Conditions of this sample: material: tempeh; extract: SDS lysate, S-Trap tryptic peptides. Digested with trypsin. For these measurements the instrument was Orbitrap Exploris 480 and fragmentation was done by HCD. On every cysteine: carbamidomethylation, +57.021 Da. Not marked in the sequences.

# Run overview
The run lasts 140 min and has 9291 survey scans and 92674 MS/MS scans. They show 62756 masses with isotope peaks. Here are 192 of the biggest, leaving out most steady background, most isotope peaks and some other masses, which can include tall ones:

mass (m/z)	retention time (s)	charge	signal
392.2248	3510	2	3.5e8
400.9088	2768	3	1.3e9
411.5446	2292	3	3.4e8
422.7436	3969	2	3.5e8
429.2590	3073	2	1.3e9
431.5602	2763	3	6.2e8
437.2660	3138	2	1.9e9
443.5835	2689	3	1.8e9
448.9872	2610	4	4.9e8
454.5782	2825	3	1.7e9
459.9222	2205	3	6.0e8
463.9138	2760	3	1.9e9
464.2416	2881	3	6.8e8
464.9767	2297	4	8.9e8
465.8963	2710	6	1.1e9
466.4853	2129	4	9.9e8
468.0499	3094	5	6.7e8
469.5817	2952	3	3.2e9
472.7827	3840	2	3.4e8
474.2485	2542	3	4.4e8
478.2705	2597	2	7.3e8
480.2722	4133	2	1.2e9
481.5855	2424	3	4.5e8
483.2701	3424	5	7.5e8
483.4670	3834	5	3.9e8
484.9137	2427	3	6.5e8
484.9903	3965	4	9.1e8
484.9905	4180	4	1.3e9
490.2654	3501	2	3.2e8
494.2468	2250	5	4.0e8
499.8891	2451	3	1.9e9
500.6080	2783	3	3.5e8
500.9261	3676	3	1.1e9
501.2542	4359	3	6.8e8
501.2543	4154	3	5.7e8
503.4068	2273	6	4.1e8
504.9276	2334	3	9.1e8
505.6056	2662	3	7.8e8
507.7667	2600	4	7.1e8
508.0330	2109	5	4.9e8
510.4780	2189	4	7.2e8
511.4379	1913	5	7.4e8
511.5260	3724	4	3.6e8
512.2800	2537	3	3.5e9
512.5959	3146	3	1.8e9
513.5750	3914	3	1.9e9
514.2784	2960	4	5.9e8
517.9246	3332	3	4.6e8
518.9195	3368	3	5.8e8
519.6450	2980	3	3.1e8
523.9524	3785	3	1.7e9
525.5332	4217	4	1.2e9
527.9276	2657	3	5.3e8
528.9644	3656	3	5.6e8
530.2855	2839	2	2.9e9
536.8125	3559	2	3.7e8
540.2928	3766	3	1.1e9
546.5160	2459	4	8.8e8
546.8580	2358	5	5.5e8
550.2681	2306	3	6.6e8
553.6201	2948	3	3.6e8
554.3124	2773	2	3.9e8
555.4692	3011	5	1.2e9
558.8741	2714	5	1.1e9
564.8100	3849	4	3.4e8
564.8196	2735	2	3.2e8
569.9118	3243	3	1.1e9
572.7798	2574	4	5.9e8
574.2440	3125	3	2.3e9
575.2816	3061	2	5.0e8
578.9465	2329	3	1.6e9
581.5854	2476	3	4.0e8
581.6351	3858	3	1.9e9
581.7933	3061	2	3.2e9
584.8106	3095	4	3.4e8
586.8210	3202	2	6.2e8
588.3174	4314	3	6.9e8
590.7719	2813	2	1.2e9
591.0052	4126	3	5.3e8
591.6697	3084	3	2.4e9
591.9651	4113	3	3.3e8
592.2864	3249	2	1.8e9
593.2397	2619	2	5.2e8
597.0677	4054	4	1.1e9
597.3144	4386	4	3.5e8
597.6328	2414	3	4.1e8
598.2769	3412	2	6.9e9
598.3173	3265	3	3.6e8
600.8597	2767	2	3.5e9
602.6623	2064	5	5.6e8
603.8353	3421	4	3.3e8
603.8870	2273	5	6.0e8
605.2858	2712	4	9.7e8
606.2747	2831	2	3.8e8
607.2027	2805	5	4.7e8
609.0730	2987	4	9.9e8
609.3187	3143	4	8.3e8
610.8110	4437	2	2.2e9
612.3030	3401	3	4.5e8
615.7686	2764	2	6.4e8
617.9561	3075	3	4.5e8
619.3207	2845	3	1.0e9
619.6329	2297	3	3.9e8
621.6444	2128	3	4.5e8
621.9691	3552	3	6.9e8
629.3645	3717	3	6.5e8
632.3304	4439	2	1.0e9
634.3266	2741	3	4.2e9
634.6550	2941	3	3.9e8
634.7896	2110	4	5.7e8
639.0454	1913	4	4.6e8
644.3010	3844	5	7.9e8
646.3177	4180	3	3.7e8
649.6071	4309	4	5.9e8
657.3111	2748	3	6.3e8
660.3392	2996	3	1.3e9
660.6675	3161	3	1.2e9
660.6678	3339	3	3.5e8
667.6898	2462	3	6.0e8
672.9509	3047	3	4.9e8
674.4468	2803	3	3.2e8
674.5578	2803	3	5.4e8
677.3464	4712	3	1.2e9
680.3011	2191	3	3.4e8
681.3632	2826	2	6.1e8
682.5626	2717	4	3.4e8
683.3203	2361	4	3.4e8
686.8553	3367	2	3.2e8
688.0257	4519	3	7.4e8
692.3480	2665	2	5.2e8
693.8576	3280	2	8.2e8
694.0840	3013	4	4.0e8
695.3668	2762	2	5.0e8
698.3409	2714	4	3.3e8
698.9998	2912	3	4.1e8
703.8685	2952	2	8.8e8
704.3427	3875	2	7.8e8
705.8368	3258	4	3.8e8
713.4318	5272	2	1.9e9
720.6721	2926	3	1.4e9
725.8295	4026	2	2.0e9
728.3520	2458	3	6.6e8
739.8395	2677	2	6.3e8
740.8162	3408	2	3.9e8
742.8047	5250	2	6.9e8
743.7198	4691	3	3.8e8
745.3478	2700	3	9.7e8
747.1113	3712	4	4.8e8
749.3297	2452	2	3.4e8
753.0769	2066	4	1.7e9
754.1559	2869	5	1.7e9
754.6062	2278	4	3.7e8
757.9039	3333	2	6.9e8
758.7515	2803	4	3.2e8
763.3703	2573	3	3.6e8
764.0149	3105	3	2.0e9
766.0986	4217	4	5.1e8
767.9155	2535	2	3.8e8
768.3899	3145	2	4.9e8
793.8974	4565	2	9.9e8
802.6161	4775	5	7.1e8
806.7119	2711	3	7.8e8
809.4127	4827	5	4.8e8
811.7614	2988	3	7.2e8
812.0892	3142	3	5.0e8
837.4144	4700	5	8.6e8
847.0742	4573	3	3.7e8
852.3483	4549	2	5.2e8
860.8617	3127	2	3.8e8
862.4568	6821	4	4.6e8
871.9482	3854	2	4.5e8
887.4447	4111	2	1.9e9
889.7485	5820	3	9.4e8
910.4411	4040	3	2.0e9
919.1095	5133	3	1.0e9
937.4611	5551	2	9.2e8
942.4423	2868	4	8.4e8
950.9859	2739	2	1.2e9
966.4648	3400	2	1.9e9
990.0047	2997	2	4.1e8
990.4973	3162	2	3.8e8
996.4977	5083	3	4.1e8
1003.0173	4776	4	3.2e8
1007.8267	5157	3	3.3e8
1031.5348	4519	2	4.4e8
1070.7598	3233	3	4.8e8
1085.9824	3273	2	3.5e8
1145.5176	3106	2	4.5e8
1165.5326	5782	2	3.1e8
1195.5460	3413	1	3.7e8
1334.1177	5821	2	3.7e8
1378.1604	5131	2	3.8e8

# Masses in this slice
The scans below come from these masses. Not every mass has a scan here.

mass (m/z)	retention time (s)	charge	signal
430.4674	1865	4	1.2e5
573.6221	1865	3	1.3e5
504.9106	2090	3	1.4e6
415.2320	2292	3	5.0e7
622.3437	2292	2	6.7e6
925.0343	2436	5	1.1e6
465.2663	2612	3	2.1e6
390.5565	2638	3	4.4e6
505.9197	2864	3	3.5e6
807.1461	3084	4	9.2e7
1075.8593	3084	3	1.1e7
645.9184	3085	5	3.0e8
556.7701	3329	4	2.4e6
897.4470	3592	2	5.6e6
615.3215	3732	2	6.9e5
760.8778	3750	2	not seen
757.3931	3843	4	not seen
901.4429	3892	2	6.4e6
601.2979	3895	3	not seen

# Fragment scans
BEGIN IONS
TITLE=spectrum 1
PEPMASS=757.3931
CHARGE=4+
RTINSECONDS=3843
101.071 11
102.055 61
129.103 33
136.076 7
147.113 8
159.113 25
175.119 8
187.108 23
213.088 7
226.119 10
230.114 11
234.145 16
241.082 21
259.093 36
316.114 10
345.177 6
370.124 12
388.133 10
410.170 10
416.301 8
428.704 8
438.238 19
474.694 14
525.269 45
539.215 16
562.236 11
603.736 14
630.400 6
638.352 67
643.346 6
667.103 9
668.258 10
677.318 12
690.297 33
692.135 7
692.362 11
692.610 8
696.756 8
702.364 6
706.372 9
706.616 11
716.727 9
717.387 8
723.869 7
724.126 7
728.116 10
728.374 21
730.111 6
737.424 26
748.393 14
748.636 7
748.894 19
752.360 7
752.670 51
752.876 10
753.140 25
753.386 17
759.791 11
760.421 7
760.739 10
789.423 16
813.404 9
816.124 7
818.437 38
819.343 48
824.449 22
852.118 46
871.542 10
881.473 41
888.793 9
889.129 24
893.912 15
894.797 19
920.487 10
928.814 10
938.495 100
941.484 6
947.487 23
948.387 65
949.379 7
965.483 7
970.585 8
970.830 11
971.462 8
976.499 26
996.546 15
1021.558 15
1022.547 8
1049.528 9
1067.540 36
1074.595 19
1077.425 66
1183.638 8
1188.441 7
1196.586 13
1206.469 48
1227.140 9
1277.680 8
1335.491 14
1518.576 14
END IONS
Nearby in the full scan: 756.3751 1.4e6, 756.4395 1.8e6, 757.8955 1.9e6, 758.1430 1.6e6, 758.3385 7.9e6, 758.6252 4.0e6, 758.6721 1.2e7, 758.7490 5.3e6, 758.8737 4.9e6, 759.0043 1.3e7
Annotated peaks: 175.119 = y1 +R, 416.301 = y3 +KL, 630.400 = y5 +VD, 1021.558 = y8 +DYL, 996.546 = y17^2, 1074.595 = y19^2 +GV, 716.727 = y19^3, 760.421 = y20^3 +M, 1183.638 = y21^2 +S, 789.423 = y21^3, 1227.140 = y22^2 +S, 818.437 = y22^3, 1277.680 = y23^2 +T, 852.118 = y23^3, 894.797 = y24^3 +Q, 947.487 = y26^3 +GT, 976.499 = y27^3 +S, 187.108 = b2 +VS, 345.177 = b4 +GT, 737.424 = y13-18^2, 226.119 = b3-18, 159.113 = a2, 752.876 = precursor-18^4, 753.140 = precursor-17^4, 101.071 = Imm-Q, 102.055 = Imm-E, 136.076 = Imm-Y, 753.386 = precursor-17^4+i
Call: VSGTQTSSMGVEQDKGVSVKDYLVDKLR - strong, 90%

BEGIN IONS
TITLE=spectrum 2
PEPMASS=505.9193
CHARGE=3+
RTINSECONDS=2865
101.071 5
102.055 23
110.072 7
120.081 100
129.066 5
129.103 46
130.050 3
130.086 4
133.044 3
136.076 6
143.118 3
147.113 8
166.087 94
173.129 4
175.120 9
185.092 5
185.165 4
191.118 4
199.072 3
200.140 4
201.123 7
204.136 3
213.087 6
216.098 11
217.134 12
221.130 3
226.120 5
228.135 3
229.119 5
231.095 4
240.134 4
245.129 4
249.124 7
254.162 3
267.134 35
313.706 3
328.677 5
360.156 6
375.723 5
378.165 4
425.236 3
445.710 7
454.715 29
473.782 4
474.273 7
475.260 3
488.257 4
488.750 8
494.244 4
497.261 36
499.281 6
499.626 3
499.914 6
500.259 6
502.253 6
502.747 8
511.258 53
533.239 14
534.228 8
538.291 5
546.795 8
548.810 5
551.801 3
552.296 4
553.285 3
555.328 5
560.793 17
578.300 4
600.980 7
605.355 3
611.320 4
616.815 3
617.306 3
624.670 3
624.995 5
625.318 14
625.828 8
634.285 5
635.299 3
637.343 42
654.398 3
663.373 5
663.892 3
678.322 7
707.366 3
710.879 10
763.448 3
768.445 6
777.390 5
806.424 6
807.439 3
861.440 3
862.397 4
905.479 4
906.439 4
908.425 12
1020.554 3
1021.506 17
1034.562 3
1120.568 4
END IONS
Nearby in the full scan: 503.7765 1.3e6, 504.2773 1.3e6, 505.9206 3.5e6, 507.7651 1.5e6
Annotated peaks: 166.087 = y1 +F, 267.134 = y2 +T, 216.098 = b2 +TN, 221.130 = b4^2 +KP, 578.300 = b5 +H, 908.425 = b8 +ESN, 454.715 = b8^2, 1021.506 = b9 +I, 511.258 = b9^2, 1120.568 = b10 +V, 560.793 = b10^2, 625.318 = b11^2 +E, 249.124 = y2-18, 378.165 = y3-18, 199.072 = b2-17, 445.710 = b8-18^2, 502.253 = b9-18^2, 502.747 = b9-17^2, 499.914 = precursor-18^3, 200.140 = int NI-28, 201.123 = int VE-28, 228.135 = int NI, 229.119 = int VE, 678.322 = int PHESNI, 102.055 = Imm-E, 110.072 = Imm-H, 120.081 = Imm-F
Call: TNKPHESNIVETF - very strong, 99%

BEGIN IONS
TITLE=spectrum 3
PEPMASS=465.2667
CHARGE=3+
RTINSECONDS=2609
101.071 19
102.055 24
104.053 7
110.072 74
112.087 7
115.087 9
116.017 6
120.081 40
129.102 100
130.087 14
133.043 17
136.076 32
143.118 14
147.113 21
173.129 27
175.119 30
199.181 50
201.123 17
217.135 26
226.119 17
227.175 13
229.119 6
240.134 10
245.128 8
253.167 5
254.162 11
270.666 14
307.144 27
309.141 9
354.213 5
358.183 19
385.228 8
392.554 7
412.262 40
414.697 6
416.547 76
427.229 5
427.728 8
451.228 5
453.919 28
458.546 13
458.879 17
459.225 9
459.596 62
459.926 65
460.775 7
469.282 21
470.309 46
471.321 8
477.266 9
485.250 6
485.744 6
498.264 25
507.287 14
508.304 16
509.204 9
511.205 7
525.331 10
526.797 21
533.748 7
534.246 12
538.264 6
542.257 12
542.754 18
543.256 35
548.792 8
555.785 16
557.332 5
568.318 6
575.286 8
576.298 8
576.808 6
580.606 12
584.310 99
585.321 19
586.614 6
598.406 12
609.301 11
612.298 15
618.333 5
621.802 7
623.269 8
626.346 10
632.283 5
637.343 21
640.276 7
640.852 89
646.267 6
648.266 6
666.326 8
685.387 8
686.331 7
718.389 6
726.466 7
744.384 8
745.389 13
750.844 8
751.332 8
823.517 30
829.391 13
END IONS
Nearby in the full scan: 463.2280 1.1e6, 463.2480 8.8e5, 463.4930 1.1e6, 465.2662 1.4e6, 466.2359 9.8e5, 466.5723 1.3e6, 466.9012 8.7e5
Annotated peaks: 175.119 = y1 +R, 470.309 = y4 +PVV, 598.406 = y5 +K, 726.466 = y6 +Q, 823.517 = y7 +P, 412.262 = y7^2, 469.282 = y8^2 +N, 526.797 = y9^2 +D, 584.310 = y10^2 +D, 640.852 = y11^2 +L, 227.175 = b2 +IL, 199.181 = a2, 354.213 = int PQK, 101.071 = Imm-Q, 112.087 = Imm-R-17
Call: ILDDNPQKPVVR - very strong, 99%

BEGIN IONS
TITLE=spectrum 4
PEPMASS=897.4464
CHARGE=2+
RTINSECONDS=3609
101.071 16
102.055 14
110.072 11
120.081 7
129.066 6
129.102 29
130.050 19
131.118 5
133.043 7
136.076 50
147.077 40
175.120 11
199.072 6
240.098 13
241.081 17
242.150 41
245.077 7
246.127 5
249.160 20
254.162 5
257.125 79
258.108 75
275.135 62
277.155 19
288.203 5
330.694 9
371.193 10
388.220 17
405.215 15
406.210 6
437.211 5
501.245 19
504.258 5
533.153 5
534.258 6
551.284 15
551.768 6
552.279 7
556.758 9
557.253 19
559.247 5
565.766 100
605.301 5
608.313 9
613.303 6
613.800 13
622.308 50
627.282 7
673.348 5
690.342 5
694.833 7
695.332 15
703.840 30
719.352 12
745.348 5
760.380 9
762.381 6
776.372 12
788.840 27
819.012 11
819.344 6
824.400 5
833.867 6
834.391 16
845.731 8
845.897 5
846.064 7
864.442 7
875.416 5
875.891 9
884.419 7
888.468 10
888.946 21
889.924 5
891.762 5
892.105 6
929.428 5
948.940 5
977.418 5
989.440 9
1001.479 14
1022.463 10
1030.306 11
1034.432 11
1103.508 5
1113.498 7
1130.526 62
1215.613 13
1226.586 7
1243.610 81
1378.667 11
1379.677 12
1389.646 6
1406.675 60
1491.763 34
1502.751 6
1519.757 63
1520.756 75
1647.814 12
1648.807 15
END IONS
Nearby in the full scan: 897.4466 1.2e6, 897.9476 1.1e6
Annotated peaks: 147.077 = y1 +Q, 275.135 = y2 +Q, 388.220 = y3 +I, 551.284 = y4 +Y, 254.162 = b2 +RP, 504.258 = b4 +SY, 605.301 = b5 +T, 719.352 = b6 +N, 776.372 = b7 +G, 437.211 = b8^2 +P, 1001.479 = b9 +Q, 501.245 = b9^2, 1130.526 = b10 +E, 565.766 = b10^2, 1243.610 = b11 +I, 622.308 = b11^2, 1406.675 = b12 +Y, 703.840 = b12^2, 1519.757 = b13 +I, 760.380 = b13^2, 1647.814 = b14 +Q, 129.066 = y1-18, 130.050 = y1-17, 257.125 = y2-18, 258.108 = y2-17, 371.193 = y3-17, 534.258 = y4-17, 1113.498 = b10-17, 556.758 = b10-18^2, 557.253 = b10-17^2, 1226.586 = b11-17, 613.303 = b11-18^2, 613.800 = b11-17^2, 1389.646 = b12-17, 694.833 = b12-18^2, 695.332 = b12-17^2, 1215.613 = a11, 1491.763 = a13, 242.150 = int IQ, 249.160 = int IY-28, 277.155 = int IY, 405.215 = int YIQ, 101.071 = Imm-Q, 102.055 = Imm-E, 136.076 = Imm-Y, 1520.756 = b13+i, 1648.807 = b14+i
Call: RPSYTNGPQEIYIQQ - very strong, 99%

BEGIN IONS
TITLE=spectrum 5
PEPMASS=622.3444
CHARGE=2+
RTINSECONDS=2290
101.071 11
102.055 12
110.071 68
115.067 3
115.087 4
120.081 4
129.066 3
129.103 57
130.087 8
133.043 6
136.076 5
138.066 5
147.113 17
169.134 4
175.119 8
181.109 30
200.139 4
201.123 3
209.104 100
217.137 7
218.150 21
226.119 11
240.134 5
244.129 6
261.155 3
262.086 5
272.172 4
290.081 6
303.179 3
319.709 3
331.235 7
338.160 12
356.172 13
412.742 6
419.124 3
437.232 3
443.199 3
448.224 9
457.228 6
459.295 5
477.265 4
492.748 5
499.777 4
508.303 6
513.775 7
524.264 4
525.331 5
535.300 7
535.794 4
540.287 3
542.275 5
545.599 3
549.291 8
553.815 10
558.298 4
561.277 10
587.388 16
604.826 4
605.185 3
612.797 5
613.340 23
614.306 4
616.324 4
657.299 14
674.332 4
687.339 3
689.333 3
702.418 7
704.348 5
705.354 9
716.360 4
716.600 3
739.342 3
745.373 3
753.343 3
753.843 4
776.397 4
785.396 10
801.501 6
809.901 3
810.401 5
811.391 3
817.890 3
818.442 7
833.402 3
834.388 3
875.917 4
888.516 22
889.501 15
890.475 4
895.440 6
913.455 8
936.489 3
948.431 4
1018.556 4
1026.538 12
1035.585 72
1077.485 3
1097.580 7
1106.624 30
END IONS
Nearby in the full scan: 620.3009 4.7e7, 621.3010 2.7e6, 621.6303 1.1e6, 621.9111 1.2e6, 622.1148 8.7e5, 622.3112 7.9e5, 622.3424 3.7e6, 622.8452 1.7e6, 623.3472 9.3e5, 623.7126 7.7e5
Annotated peaks: 147.113 = y1 +K, 218.150 = y2 +A, 331.235 = y3 +I, 459.295 = y4 +Q, 587.388 = y5 +K, 702.418 = y6 +D, 888.516 = y8 +SV, 1035.585 = y9 +F, 1106.624 = y10 +A, 553.815 = y10^2, 209.104 = b2 +HA, 356.172 = b3 +F, 542.275 = b5 +SV, 657.299 = b6 +D, 785.396 = b7 +K, 913.455 = b8 +Q, 457.228 = b8^2, 1026.538 = b9 +I, 513.775 = b9^2, 1097.580 = b10 +A, 549.291 = b10^2, 129.103 = y1-18, 130.087 = y1-17, 200.139 = y2-18, 201.123 = y2-17, 1018.556 = y9-17, 338.160 = b3-18, 524.264 = b5-18, 895.440 = b8-18, 448.224 = b8-18^2, 540.287 = b10-18^2, 181.109 = a2, 613.340 = precursor-18^2, 244.129 = int DK, 101.071 = Imm-Q, 110.071 = Imm-H, 120.081 = Imm-F
Call: HAFSVDKQIAK - very strong, 99%

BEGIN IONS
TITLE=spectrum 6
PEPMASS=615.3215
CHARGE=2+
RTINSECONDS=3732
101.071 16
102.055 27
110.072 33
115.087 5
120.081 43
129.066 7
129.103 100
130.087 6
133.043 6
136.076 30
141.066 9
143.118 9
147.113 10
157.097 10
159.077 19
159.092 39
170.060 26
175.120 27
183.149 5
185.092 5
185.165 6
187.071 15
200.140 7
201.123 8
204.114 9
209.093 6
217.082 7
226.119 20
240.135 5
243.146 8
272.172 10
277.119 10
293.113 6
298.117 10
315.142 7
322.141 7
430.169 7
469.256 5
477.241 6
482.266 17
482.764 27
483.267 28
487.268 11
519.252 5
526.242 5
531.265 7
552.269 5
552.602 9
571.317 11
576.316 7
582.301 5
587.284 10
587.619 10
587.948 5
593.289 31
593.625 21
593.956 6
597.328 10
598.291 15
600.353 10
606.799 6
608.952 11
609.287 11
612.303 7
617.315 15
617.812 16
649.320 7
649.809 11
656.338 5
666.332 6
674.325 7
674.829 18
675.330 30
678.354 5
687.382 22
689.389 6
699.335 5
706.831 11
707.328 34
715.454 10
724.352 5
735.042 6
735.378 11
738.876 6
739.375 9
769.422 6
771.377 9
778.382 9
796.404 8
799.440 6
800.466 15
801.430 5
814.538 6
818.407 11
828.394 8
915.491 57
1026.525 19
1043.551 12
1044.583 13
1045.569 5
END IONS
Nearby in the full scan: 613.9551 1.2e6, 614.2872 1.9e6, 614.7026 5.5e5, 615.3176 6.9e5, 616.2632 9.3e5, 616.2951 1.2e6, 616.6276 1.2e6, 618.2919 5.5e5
Annotated peaks: 175.120 = y1 +R, 272.172 = y2 +P, 487.268 = y4 +SQ, 600.353 = y5 +L, 687.382 = y6 +S, 800.466 = y7 +L, 915.491 = y8 +D, 1043.551 = y9 +Q, 315.142 = b2 +WQ, 430.169 = b3 +D, 469.256 = y4-18, 1026.525 = y9-17, 298.117 = b2-17, 606.799 = precursor-17^2, 101.071 = Imm-Q, 159.092 = Imm-W
Call: WQDLSLSQPR - very strong, 99%

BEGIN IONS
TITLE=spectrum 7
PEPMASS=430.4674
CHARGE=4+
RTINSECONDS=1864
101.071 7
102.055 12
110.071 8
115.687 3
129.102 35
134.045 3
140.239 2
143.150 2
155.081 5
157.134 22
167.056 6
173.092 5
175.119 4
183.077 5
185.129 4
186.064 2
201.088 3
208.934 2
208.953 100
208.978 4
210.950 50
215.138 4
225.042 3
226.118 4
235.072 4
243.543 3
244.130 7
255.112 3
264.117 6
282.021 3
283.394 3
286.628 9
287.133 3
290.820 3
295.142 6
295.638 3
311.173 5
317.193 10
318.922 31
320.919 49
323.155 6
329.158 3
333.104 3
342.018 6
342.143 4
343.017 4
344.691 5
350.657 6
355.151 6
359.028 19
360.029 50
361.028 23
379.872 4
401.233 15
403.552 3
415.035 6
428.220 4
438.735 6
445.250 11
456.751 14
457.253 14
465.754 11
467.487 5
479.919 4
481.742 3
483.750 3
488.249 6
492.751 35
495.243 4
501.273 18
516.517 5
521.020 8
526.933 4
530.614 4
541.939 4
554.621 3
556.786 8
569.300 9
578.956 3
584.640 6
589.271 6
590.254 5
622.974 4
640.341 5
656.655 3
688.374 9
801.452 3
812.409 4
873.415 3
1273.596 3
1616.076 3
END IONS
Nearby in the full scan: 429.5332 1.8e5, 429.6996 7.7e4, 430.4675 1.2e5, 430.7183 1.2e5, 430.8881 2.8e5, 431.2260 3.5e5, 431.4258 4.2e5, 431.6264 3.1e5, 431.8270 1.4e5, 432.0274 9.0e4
Annotated peaks: 175.119 = y1 +R, 317.193 = y3 +AA, 445.250 = y4 +Q, 688.374 = y6 +DK, 344.691 = y6^2, 801.452 = y7 +L, 401.233 = y7^2, 465.754 = y8^2 +E, 501.273 = y9^2 +A, 201.088 = b2 +EA, 590.254 = b5 +KM(ox)N, 295.638 = b5^2, 428.220 = y4-17, 456.751 = y8-18^2, 556.786 = y10-17^2, 183.077 = b2-18, 311.173 = b3-18, 286.628 = b5-18^2, 350.657 = b6-18^2, 102.055 = a1, 173.092 = a2, 101.071 = Imm-Q, 457.253 = y8-18^2+i
Call: EAKM(ox)NQAELDKQAAR - very strong, 99%

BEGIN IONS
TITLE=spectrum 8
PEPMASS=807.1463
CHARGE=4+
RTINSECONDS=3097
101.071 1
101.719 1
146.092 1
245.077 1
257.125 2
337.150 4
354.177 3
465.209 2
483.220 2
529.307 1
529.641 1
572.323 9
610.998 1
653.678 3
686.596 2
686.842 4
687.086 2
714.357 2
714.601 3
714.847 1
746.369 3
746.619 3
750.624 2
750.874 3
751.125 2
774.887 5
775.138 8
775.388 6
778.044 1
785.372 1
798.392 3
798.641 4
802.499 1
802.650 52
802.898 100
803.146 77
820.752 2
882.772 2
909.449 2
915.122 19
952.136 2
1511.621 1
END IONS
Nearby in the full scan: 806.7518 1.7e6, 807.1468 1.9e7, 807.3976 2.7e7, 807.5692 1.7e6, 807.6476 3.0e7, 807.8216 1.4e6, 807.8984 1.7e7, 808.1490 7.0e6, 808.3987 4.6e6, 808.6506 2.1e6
Annotated peaks: 529.307 = y13^3, 572.323 = y14^3 +E, 653.678 = y16^3 +ED, 778.044 = y19^3 +EED, 820.752 = y20^3 +K, 882.772 = y22^3 +GE, 915.122 = y23^3 +P, 750.624 = y25^4 +QQ, 774.887 = y26^4 +P, 483.220 = b4, 1511.621 = b13, 337.150 = b3-18, 465.209 = b4-18, 802.650 = precursor-18^4, 802.898 = precursor-17^4, 245.077 = int ED, 257.125 = int QQ, 354.177 = int PQQ, 101.071 = Imm-Q, 529.641 = y13^3+i, 750.874 = y25^4+i, 751.125 = y25^4+2i, 775.138 = y26^4+i, 775.388 = y26^4+2i, 803.146 = precursor-17^4+i
Call: EPQQPGEKEEDEDEQPRPIPFPRPQPR - strong, 90%

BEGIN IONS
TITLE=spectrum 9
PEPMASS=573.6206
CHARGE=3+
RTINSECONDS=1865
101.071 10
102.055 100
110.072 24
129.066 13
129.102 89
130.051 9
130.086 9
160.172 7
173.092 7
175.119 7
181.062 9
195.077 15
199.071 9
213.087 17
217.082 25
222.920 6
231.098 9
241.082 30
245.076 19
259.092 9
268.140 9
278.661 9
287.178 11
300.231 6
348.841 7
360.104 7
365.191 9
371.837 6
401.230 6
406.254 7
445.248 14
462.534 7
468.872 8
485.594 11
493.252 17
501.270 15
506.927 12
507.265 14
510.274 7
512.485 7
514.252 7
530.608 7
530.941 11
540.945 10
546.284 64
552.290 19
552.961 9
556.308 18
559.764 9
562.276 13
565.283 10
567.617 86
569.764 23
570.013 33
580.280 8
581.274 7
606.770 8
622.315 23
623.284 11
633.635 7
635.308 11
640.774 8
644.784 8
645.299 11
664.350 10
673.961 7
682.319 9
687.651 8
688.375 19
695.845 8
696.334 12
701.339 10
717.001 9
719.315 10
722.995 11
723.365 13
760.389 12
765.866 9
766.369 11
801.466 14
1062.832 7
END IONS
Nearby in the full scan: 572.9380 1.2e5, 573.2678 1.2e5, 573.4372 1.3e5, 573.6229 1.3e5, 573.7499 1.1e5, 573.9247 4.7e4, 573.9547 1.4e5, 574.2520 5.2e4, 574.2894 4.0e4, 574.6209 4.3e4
The same neutral mass as scan 7, at another charge and at about the same time. The peaks in common include that scan's y1, y4, y6, y7, y7^2 and y9^2.
Annotated peaks: 175.119 = y1 +R, 445.248 = y4 +QAA, 287.178 = y5^2 +K, 688.375 = y6 +D, 801.466 = y7 +L, 401.230 = y7^2, 501.270 = y9^2 +AE, 622.315 = y11^2 +NQ, 695.845 = y12^2 +M(ox), 506.927 = y13^3 +K, 530.608 = y14^3 +A, 278.661 = y5-17^2, 102.055 = a1, 173.092 = a2, 552.290 = precursor-64^3, 567.617 = precursor-18^3, 101.071 = Imm-Q, 507.265 = y13^3+i, 530.941 = y14^3+i
Call: EAKM(ox)NQAELDKQAAR - very strong, 99%

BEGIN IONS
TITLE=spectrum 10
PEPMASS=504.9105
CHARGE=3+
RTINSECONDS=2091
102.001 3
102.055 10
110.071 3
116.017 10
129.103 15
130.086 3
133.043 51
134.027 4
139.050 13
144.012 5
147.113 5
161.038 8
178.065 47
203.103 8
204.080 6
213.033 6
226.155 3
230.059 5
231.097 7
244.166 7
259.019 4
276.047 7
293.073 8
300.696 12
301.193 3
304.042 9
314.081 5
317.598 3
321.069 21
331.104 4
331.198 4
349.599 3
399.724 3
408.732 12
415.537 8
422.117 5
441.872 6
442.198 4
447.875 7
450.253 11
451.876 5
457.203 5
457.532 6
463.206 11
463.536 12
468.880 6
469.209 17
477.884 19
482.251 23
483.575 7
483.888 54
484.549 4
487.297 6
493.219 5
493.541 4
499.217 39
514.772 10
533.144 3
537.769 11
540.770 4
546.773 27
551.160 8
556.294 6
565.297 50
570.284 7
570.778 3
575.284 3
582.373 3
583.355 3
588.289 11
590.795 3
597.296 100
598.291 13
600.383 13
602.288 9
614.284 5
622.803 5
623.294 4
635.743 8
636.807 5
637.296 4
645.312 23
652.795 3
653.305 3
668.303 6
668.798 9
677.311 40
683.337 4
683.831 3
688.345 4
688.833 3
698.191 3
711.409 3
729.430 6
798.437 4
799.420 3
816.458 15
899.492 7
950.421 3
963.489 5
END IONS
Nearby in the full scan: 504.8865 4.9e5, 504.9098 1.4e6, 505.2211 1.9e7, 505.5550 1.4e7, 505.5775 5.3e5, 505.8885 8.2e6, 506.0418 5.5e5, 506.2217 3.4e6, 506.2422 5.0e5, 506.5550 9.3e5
Annotated peaks: 147.113 = y1 +K, 244.166 = y2 +P, 331.198 = y3 +S, 487.297 = y4 +R, 600.383 = y5 +L, 300.696 = y5^2, 729.430 = y6 +E, 816.458 = y7 +S, 408.732 = y7^2, 963.489 = y8 +M(ox), 482.251 = y8^2, 546.773 = y9^2 +E, 597.296 = y10^2 +T, 129.103 = y1-18, 130.086 = y1-17, 226.155 = y2-18, 582.373 = y5-18, 583.355 = y5-17, 711.409 = y6-18, 399.724 = y7-18^2, 899.492 = y8-64, 450.253 = y8-64^2, 514.772 = y9-64^2, 537.769 = y9-18^2, 565.297 = y10-64^2, 588.289 = y10-18^2, 133.043 = a1, 102.055 = Imm-E
Call: CRTEM(ox)SELRSPK isolated at M+3 - very strong, 99%

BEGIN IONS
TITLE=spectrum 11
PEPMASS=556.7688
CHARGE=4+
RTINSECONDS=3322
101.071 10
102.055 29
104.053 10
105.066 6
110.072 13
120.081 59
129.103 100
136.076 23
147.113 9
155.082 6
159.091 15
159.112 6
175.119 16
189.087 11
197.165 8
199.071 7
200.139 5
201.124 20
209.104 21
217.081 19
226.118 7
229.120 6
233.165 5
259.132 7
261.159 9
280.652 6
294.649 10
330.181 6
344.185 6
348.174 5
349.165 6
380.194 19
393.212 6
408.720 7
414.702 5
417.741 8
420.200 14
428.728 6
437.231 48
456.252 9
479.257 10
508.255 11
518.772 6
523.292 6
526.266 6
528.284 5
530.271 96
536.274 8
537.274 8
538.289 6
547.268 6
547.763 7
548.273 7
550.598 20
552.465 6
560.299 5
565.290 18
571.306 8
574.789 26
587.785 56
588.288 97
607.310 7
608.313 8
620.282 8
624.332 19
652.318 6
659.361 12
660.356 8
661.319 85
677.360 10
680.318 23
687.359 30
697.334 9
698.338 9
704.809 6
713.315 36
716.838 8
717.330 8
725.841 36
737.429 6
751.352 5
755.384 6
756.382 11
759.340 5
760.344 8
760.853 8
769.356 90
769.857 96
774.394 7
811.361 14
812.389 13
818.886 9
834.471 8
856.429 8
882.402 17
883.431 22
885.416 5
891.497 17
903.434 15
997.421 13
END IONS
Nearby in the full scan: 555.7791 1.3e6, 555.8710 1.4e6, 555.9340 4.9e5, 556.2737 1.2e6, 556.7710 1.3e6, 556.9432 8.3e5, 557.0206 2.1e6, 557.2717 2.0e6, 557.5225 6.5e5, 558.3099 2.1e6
Annotated peaks: 175.119 = y1 +R, 408.720 = y7^2, 437.231 = y8^2 +G, 530.271 = y9^2 +W, 587.785 = y10^2 +D, 661.319 = y11^2 +F, 725.841 = y12^2 +E, 769.356 = y13^2 +S, 818.886 = y14^2 +V, 209.104 = b2 +AH, 420.200 = b5 +PGG, 259.132 = b6^2 +P, 588.288 = b7 +A, 294.649 = b7^2, 687.359 = b8 +V, 344.185 = b8^2, 774.394 = b9 +S, 903.434 = b10 +E, 856.429 = y8-17, 652.318 = y11-18^2, 716.838 = y12-18^2, 717.330 = y12-17^2, 756.382 = b9-18, 885.416 = b10-18, 560.299 = a7, 659.361 = a8, 155.082 = int PG, 189.087 = int SE-28, 199.071 = int SE-18, 217.081 = int SE, 226.118 = int GPA, 349.165 = int HPGG, 380.194 = int PGGPA, 102.055 = Imm-E, 110.072 = Imm-H, 120.081 = Imm-F, 159.091 = Imm-W, 769.857 = y13^2+i
Call: AHPGGPAVSEFDWGTGETPRR - very strong, 99%
Probable co-eluting peptide: VYKGQTVGPLTFQTK/3 at m/z 556.31, with 147.113 = y1, 523.292 = y4, 624.332 = y5, 677.360 = b6, 834.471 = y7, 891.497 = y8

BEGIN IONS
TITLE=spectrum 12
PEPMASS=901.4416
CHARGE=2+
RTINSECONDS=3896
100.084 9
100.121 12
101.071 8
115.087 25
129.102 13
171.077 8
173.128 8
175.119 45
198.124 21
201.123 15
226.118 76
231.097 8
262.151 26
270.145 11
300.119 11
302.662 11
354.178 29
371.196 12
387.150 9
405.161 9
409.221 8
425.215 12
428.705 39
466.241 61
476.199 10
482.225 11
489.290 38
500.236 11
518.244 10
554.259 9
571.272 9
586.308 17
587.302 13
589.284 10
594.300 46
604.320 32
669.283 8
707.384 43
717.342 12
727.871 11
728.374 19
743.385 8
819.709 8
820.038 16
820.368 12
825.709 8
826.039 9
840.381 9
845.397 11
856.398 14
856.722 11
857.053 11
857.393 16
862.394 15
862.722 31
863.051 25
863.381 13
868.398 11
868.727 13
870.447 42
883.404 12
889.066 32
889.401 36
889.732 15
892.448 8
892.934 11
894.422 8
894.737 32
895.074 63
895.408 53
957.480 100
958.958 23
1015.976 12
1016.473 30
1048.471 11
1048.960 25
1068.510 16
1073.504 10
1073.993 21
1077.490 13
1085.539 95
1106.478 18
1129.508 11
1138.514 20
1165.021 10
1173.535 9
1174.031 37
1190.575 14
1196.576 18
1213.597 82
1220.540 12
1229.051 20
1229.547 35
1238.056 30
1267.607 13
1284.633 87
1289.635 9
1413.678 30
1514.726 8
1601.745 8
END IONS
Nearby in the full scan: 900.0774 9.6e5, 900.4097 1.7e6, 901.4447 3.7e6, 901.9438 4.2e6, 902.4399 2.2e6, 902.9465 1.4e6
Annotated peaks: 175.119 = y1 +R, 262.151 = y2 +S, 409.221 = y3 +F, 466.241 = y4 +G, 594.300 = y5 +Q, 707.384 = y6 +L, 870.447 = y7 +Y, 957.480 = y8 +S, 1085.539 = y9 +Q, 1213.597 = y10 +Q, 1284.633 = y11 +A, 1413.678 = y12 +E, 1514.726 = y13 +T, 1601.745 = y14 +S, 201.123 = b2 +LS, 518.244 = b5 +STE, 589.284 = b6 +A, 717.342 = b7 +Q, 845.397 = b8 +Q, 1068.510 = y9-17, 1196.576 = y10-17, 1267.607 = y11-17, 270.145 = b3-18, 371.196 = b4-18, 500.236 = b5-18, 571.272 = b6-18, 1077.490 = b10-18, 1190.575 = b11-18, 173.128 = a2, 892.934 = precursor-17^2, 231.097 = int TE, 405.161 = int SSTE, 101.071 = Imm-Q
Call: LSSTEAQQSYLQGFSR - very strong, 99%

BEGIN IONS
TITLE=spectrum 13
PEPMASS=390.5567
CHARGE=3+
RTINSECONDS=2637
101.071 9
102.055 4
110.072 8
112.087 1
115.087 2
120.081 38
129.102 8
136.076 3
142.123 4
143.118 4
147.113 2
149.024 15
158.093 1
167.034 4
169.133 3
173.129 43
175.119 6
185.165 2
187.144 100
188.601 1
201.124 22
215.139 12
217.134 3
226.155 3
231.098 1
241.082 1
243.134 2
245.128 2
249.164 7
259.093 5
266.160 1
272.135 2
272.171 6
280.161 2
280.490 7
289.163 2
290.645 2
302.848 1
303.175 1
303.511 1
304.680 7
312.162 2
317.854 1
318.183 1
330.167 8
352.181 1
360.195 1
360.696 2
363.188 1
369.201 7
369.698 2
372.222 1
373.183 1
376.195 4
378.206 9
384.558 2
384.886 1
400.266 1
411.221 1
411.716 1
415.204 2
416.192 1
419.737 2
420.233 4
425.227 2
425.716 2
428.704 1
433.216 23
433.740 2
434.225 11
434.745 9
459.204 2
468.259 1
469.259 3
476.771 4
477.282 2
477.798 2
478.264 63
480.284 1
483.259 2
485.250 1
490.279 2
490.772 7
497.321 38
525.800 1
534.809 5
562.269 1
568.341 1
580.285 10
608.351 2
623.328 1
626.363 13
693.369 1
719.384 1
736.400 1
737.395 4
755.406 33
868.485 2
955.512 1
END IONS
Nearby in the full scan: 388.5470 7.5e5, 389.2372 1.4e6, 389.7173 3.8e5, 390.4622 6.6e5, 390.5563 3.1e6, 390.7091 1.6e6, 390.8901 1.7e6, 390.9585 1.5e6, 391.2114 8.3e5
Annotated peaks: 175.119 = y1 +R, 272.171 = y2 +P, 400.266 = y3 +K, 497.321 = y4 +P, 249.164 = y4^2, 626.363 = y5 +E, 755.406 = y6 +E, 378.206 = y6^2, 868.485 = y7 +L, 434.745 = y7^2, 478.264 = y8^2 +S, 534.809 = y9^2 +I, 215.139 = b2 +TI, 158.093 = y1-17, 608.351 = y5-18, 304.680 = y5-18^2, 737.395 = y6-18, 369.201 = y6-18^2, 469.259 = y8-18^2, 525.800 = y9-18^2, 187.144 = a2, 173.129 = int IS-28, 201.124 = int IS, 226.155 = int PK, 231.098 = int EE-28, 241.082 = int EE-18, 243.134 = int LE, 259.093 = int EE, 330.167 = int SLE, 102.055 = Imm-E, 112.087 = Imm-R-17
Call: TISLEEPKPR - very strong, 99%

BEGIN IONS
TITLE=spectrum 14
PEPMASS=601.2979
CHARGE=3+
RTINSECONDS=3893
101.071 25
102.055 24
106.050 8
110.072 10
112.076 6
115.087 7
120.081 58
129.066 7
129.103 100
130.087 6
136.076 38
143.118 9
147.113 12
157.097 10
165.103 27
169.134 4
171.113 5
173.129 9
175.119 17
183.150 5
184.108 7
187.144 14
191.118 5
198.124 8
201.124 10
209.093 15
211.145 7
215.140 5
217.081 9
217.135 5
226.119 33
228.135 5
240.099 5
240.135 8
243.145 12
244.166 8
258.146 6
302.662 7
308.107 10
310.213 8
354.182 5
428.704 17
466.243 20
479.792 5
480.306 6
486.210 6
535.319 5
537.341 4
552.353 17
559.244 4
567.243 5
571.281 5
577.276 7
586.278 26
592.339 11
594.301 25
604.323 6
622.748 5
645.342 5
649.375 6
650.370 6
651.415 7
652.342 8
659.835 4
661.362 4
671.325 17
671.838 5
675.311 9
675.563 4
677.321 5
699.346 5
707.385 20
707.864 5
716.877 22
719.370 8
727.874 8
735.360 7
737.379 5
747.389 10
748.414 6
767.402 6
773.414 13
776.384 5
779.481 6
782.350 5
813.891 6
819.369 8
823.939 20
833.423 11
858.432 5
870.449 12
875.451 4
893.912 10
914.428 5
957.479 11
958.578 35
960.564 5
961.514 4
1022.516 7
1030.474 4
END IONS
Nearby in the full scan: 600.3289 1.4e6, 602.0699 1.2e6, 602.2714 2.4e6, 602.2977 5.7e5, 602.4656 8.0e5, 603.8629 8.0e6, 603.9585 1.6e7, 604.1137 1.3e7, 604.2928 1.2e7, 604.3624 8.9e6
The same neutral mass as scan 12, at another charge and at about the same time. Shared peaks include that scan's b2, y1, y4, y5, y6, y7 and y8.
Annotated peaks: 175.119 = y1 +R, 466.243 = y4 +GFS, 594.301 = y5 +Q, 707.385 = y6 +L, 870.449 = y7 +Y, 957.479 = y8 +S, 201.124 = b2 +LS, 577.276 = y5-17, 914.428 = b9-18, 173.129 = a2, 101.071 = Imm-Q, 102.055 = Imm-E, 120.081 = Imm-F, 136.076 = Imm-Y
Call: LSSTEAQQSYLQGFSR - strong, 90%

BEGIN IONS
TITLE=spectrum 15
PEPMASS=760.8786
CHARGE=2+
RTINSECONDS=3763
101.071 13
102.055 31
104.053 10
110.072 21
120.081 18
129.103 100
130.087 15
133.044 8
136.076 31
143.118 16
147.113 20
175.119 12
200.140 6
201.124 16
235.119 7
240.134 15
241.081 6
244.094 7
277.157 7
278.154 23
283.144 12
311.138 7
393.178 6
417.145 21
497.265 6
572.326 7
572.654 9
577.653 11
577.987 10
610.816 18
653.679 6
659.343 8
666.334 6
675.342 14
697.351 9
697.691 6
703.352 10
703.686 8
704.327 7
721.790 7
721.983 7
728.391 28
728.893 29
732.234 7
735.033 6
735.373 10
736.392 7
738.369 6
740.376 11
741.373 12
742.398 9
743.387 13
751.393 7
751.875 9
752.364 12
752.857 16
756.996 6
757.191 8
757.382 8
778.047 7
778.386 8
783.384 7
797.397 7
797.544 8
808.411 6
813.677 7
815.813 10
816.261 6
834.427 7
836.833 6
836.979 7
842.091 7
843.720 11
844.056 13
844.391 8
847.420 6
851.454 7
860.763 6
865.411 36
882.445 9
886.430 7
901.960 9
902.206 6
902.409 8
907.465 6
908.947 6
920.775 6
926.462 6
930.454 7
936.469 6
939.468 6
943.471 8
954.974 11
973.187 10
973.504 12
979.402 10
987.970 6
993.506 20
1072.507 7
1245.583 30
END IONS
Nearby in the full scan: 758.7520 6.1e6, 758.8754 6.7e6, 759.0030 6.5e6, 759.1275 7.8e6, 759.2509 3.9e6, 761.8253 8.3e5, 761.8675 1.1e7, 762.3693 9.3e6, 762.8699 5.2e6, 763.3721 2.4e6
Annotated peaks: none
Call: no peptide assigned

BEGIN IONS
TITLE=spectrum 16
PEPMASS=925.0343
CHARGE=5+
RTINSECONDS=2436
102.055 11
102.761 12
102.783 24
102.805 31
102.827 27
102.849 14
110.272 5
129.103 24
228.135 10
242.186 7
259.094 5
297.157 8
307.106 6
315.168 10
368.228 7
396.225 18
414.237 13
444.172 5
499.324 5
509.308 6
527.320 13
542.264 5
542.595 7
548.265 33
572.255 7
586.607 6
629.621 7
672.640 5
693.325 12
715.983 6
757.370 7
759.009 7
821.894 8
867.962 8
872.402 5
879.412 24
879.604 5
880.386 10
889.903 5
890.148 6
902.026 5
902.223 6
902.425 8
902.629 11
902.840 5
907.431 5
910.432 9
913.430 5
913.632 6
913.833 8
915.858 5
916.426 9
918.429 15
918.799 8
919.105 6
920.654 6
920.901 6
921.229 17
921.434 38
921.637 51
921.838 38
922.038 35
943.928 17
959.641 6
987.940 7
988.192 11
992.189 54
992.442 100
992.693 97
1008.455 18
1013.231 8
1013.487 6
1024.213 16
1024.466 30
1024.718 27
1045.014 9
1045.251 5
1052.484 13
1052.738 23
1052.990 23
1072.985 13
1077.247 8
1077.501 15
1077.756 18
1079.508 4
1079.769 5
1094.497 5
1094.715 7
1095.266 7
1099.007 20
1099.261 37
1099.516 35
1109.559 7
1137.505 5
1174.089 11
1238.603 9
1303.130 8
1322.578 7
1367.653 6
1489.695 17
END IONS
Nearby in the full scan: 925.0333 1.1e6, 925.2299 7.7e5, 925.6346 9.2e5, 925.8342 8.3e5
Annotated peaks: none
Call: unidentified

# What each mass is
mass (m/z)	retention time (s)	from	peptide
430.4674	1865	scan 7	EAKM(ox)NQAELDKQAAR
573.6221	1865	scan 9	EAKM(ox)NQAELDKQAAR
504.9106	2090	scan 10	CRTEM(ox)SELRSPK isolated at M+3
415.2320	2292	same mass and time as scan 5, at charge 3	HAFSVDKQIAK
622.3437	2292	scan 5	HAFSVDKQIAK
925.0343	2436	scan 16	unknown
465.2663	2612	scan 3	ILDDNPQKPVVR
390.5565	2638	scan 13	TISLEEPKPR
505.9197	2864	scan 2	TNKPHESNIVETF
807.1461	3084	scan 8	EPQQPGEKEEDEDEQPRPIPFPRPQPR
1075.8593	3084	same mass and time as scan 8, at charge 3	EPQQPGEKEEDEDEQPRPIPFPRPQPR
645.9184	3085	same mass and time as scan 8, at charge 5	EPQQPGEKEEDEDEQPRPIPFPRPQPR
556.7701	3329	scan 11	AHPGGPAVSEFDWGTGETPRR
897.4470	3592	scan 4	RPSYTNGPQEIYIQQ
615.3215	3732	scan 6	WQDLSLSQPR
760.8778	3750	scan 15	unknown
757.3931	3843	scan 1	VSGTQTSSMGVEQDKGVSVKDYLVDKLR
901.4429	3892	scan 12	LSSTEAQQSYLQGFSR
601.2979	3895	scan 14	LSSTEAQQSYLQGFSR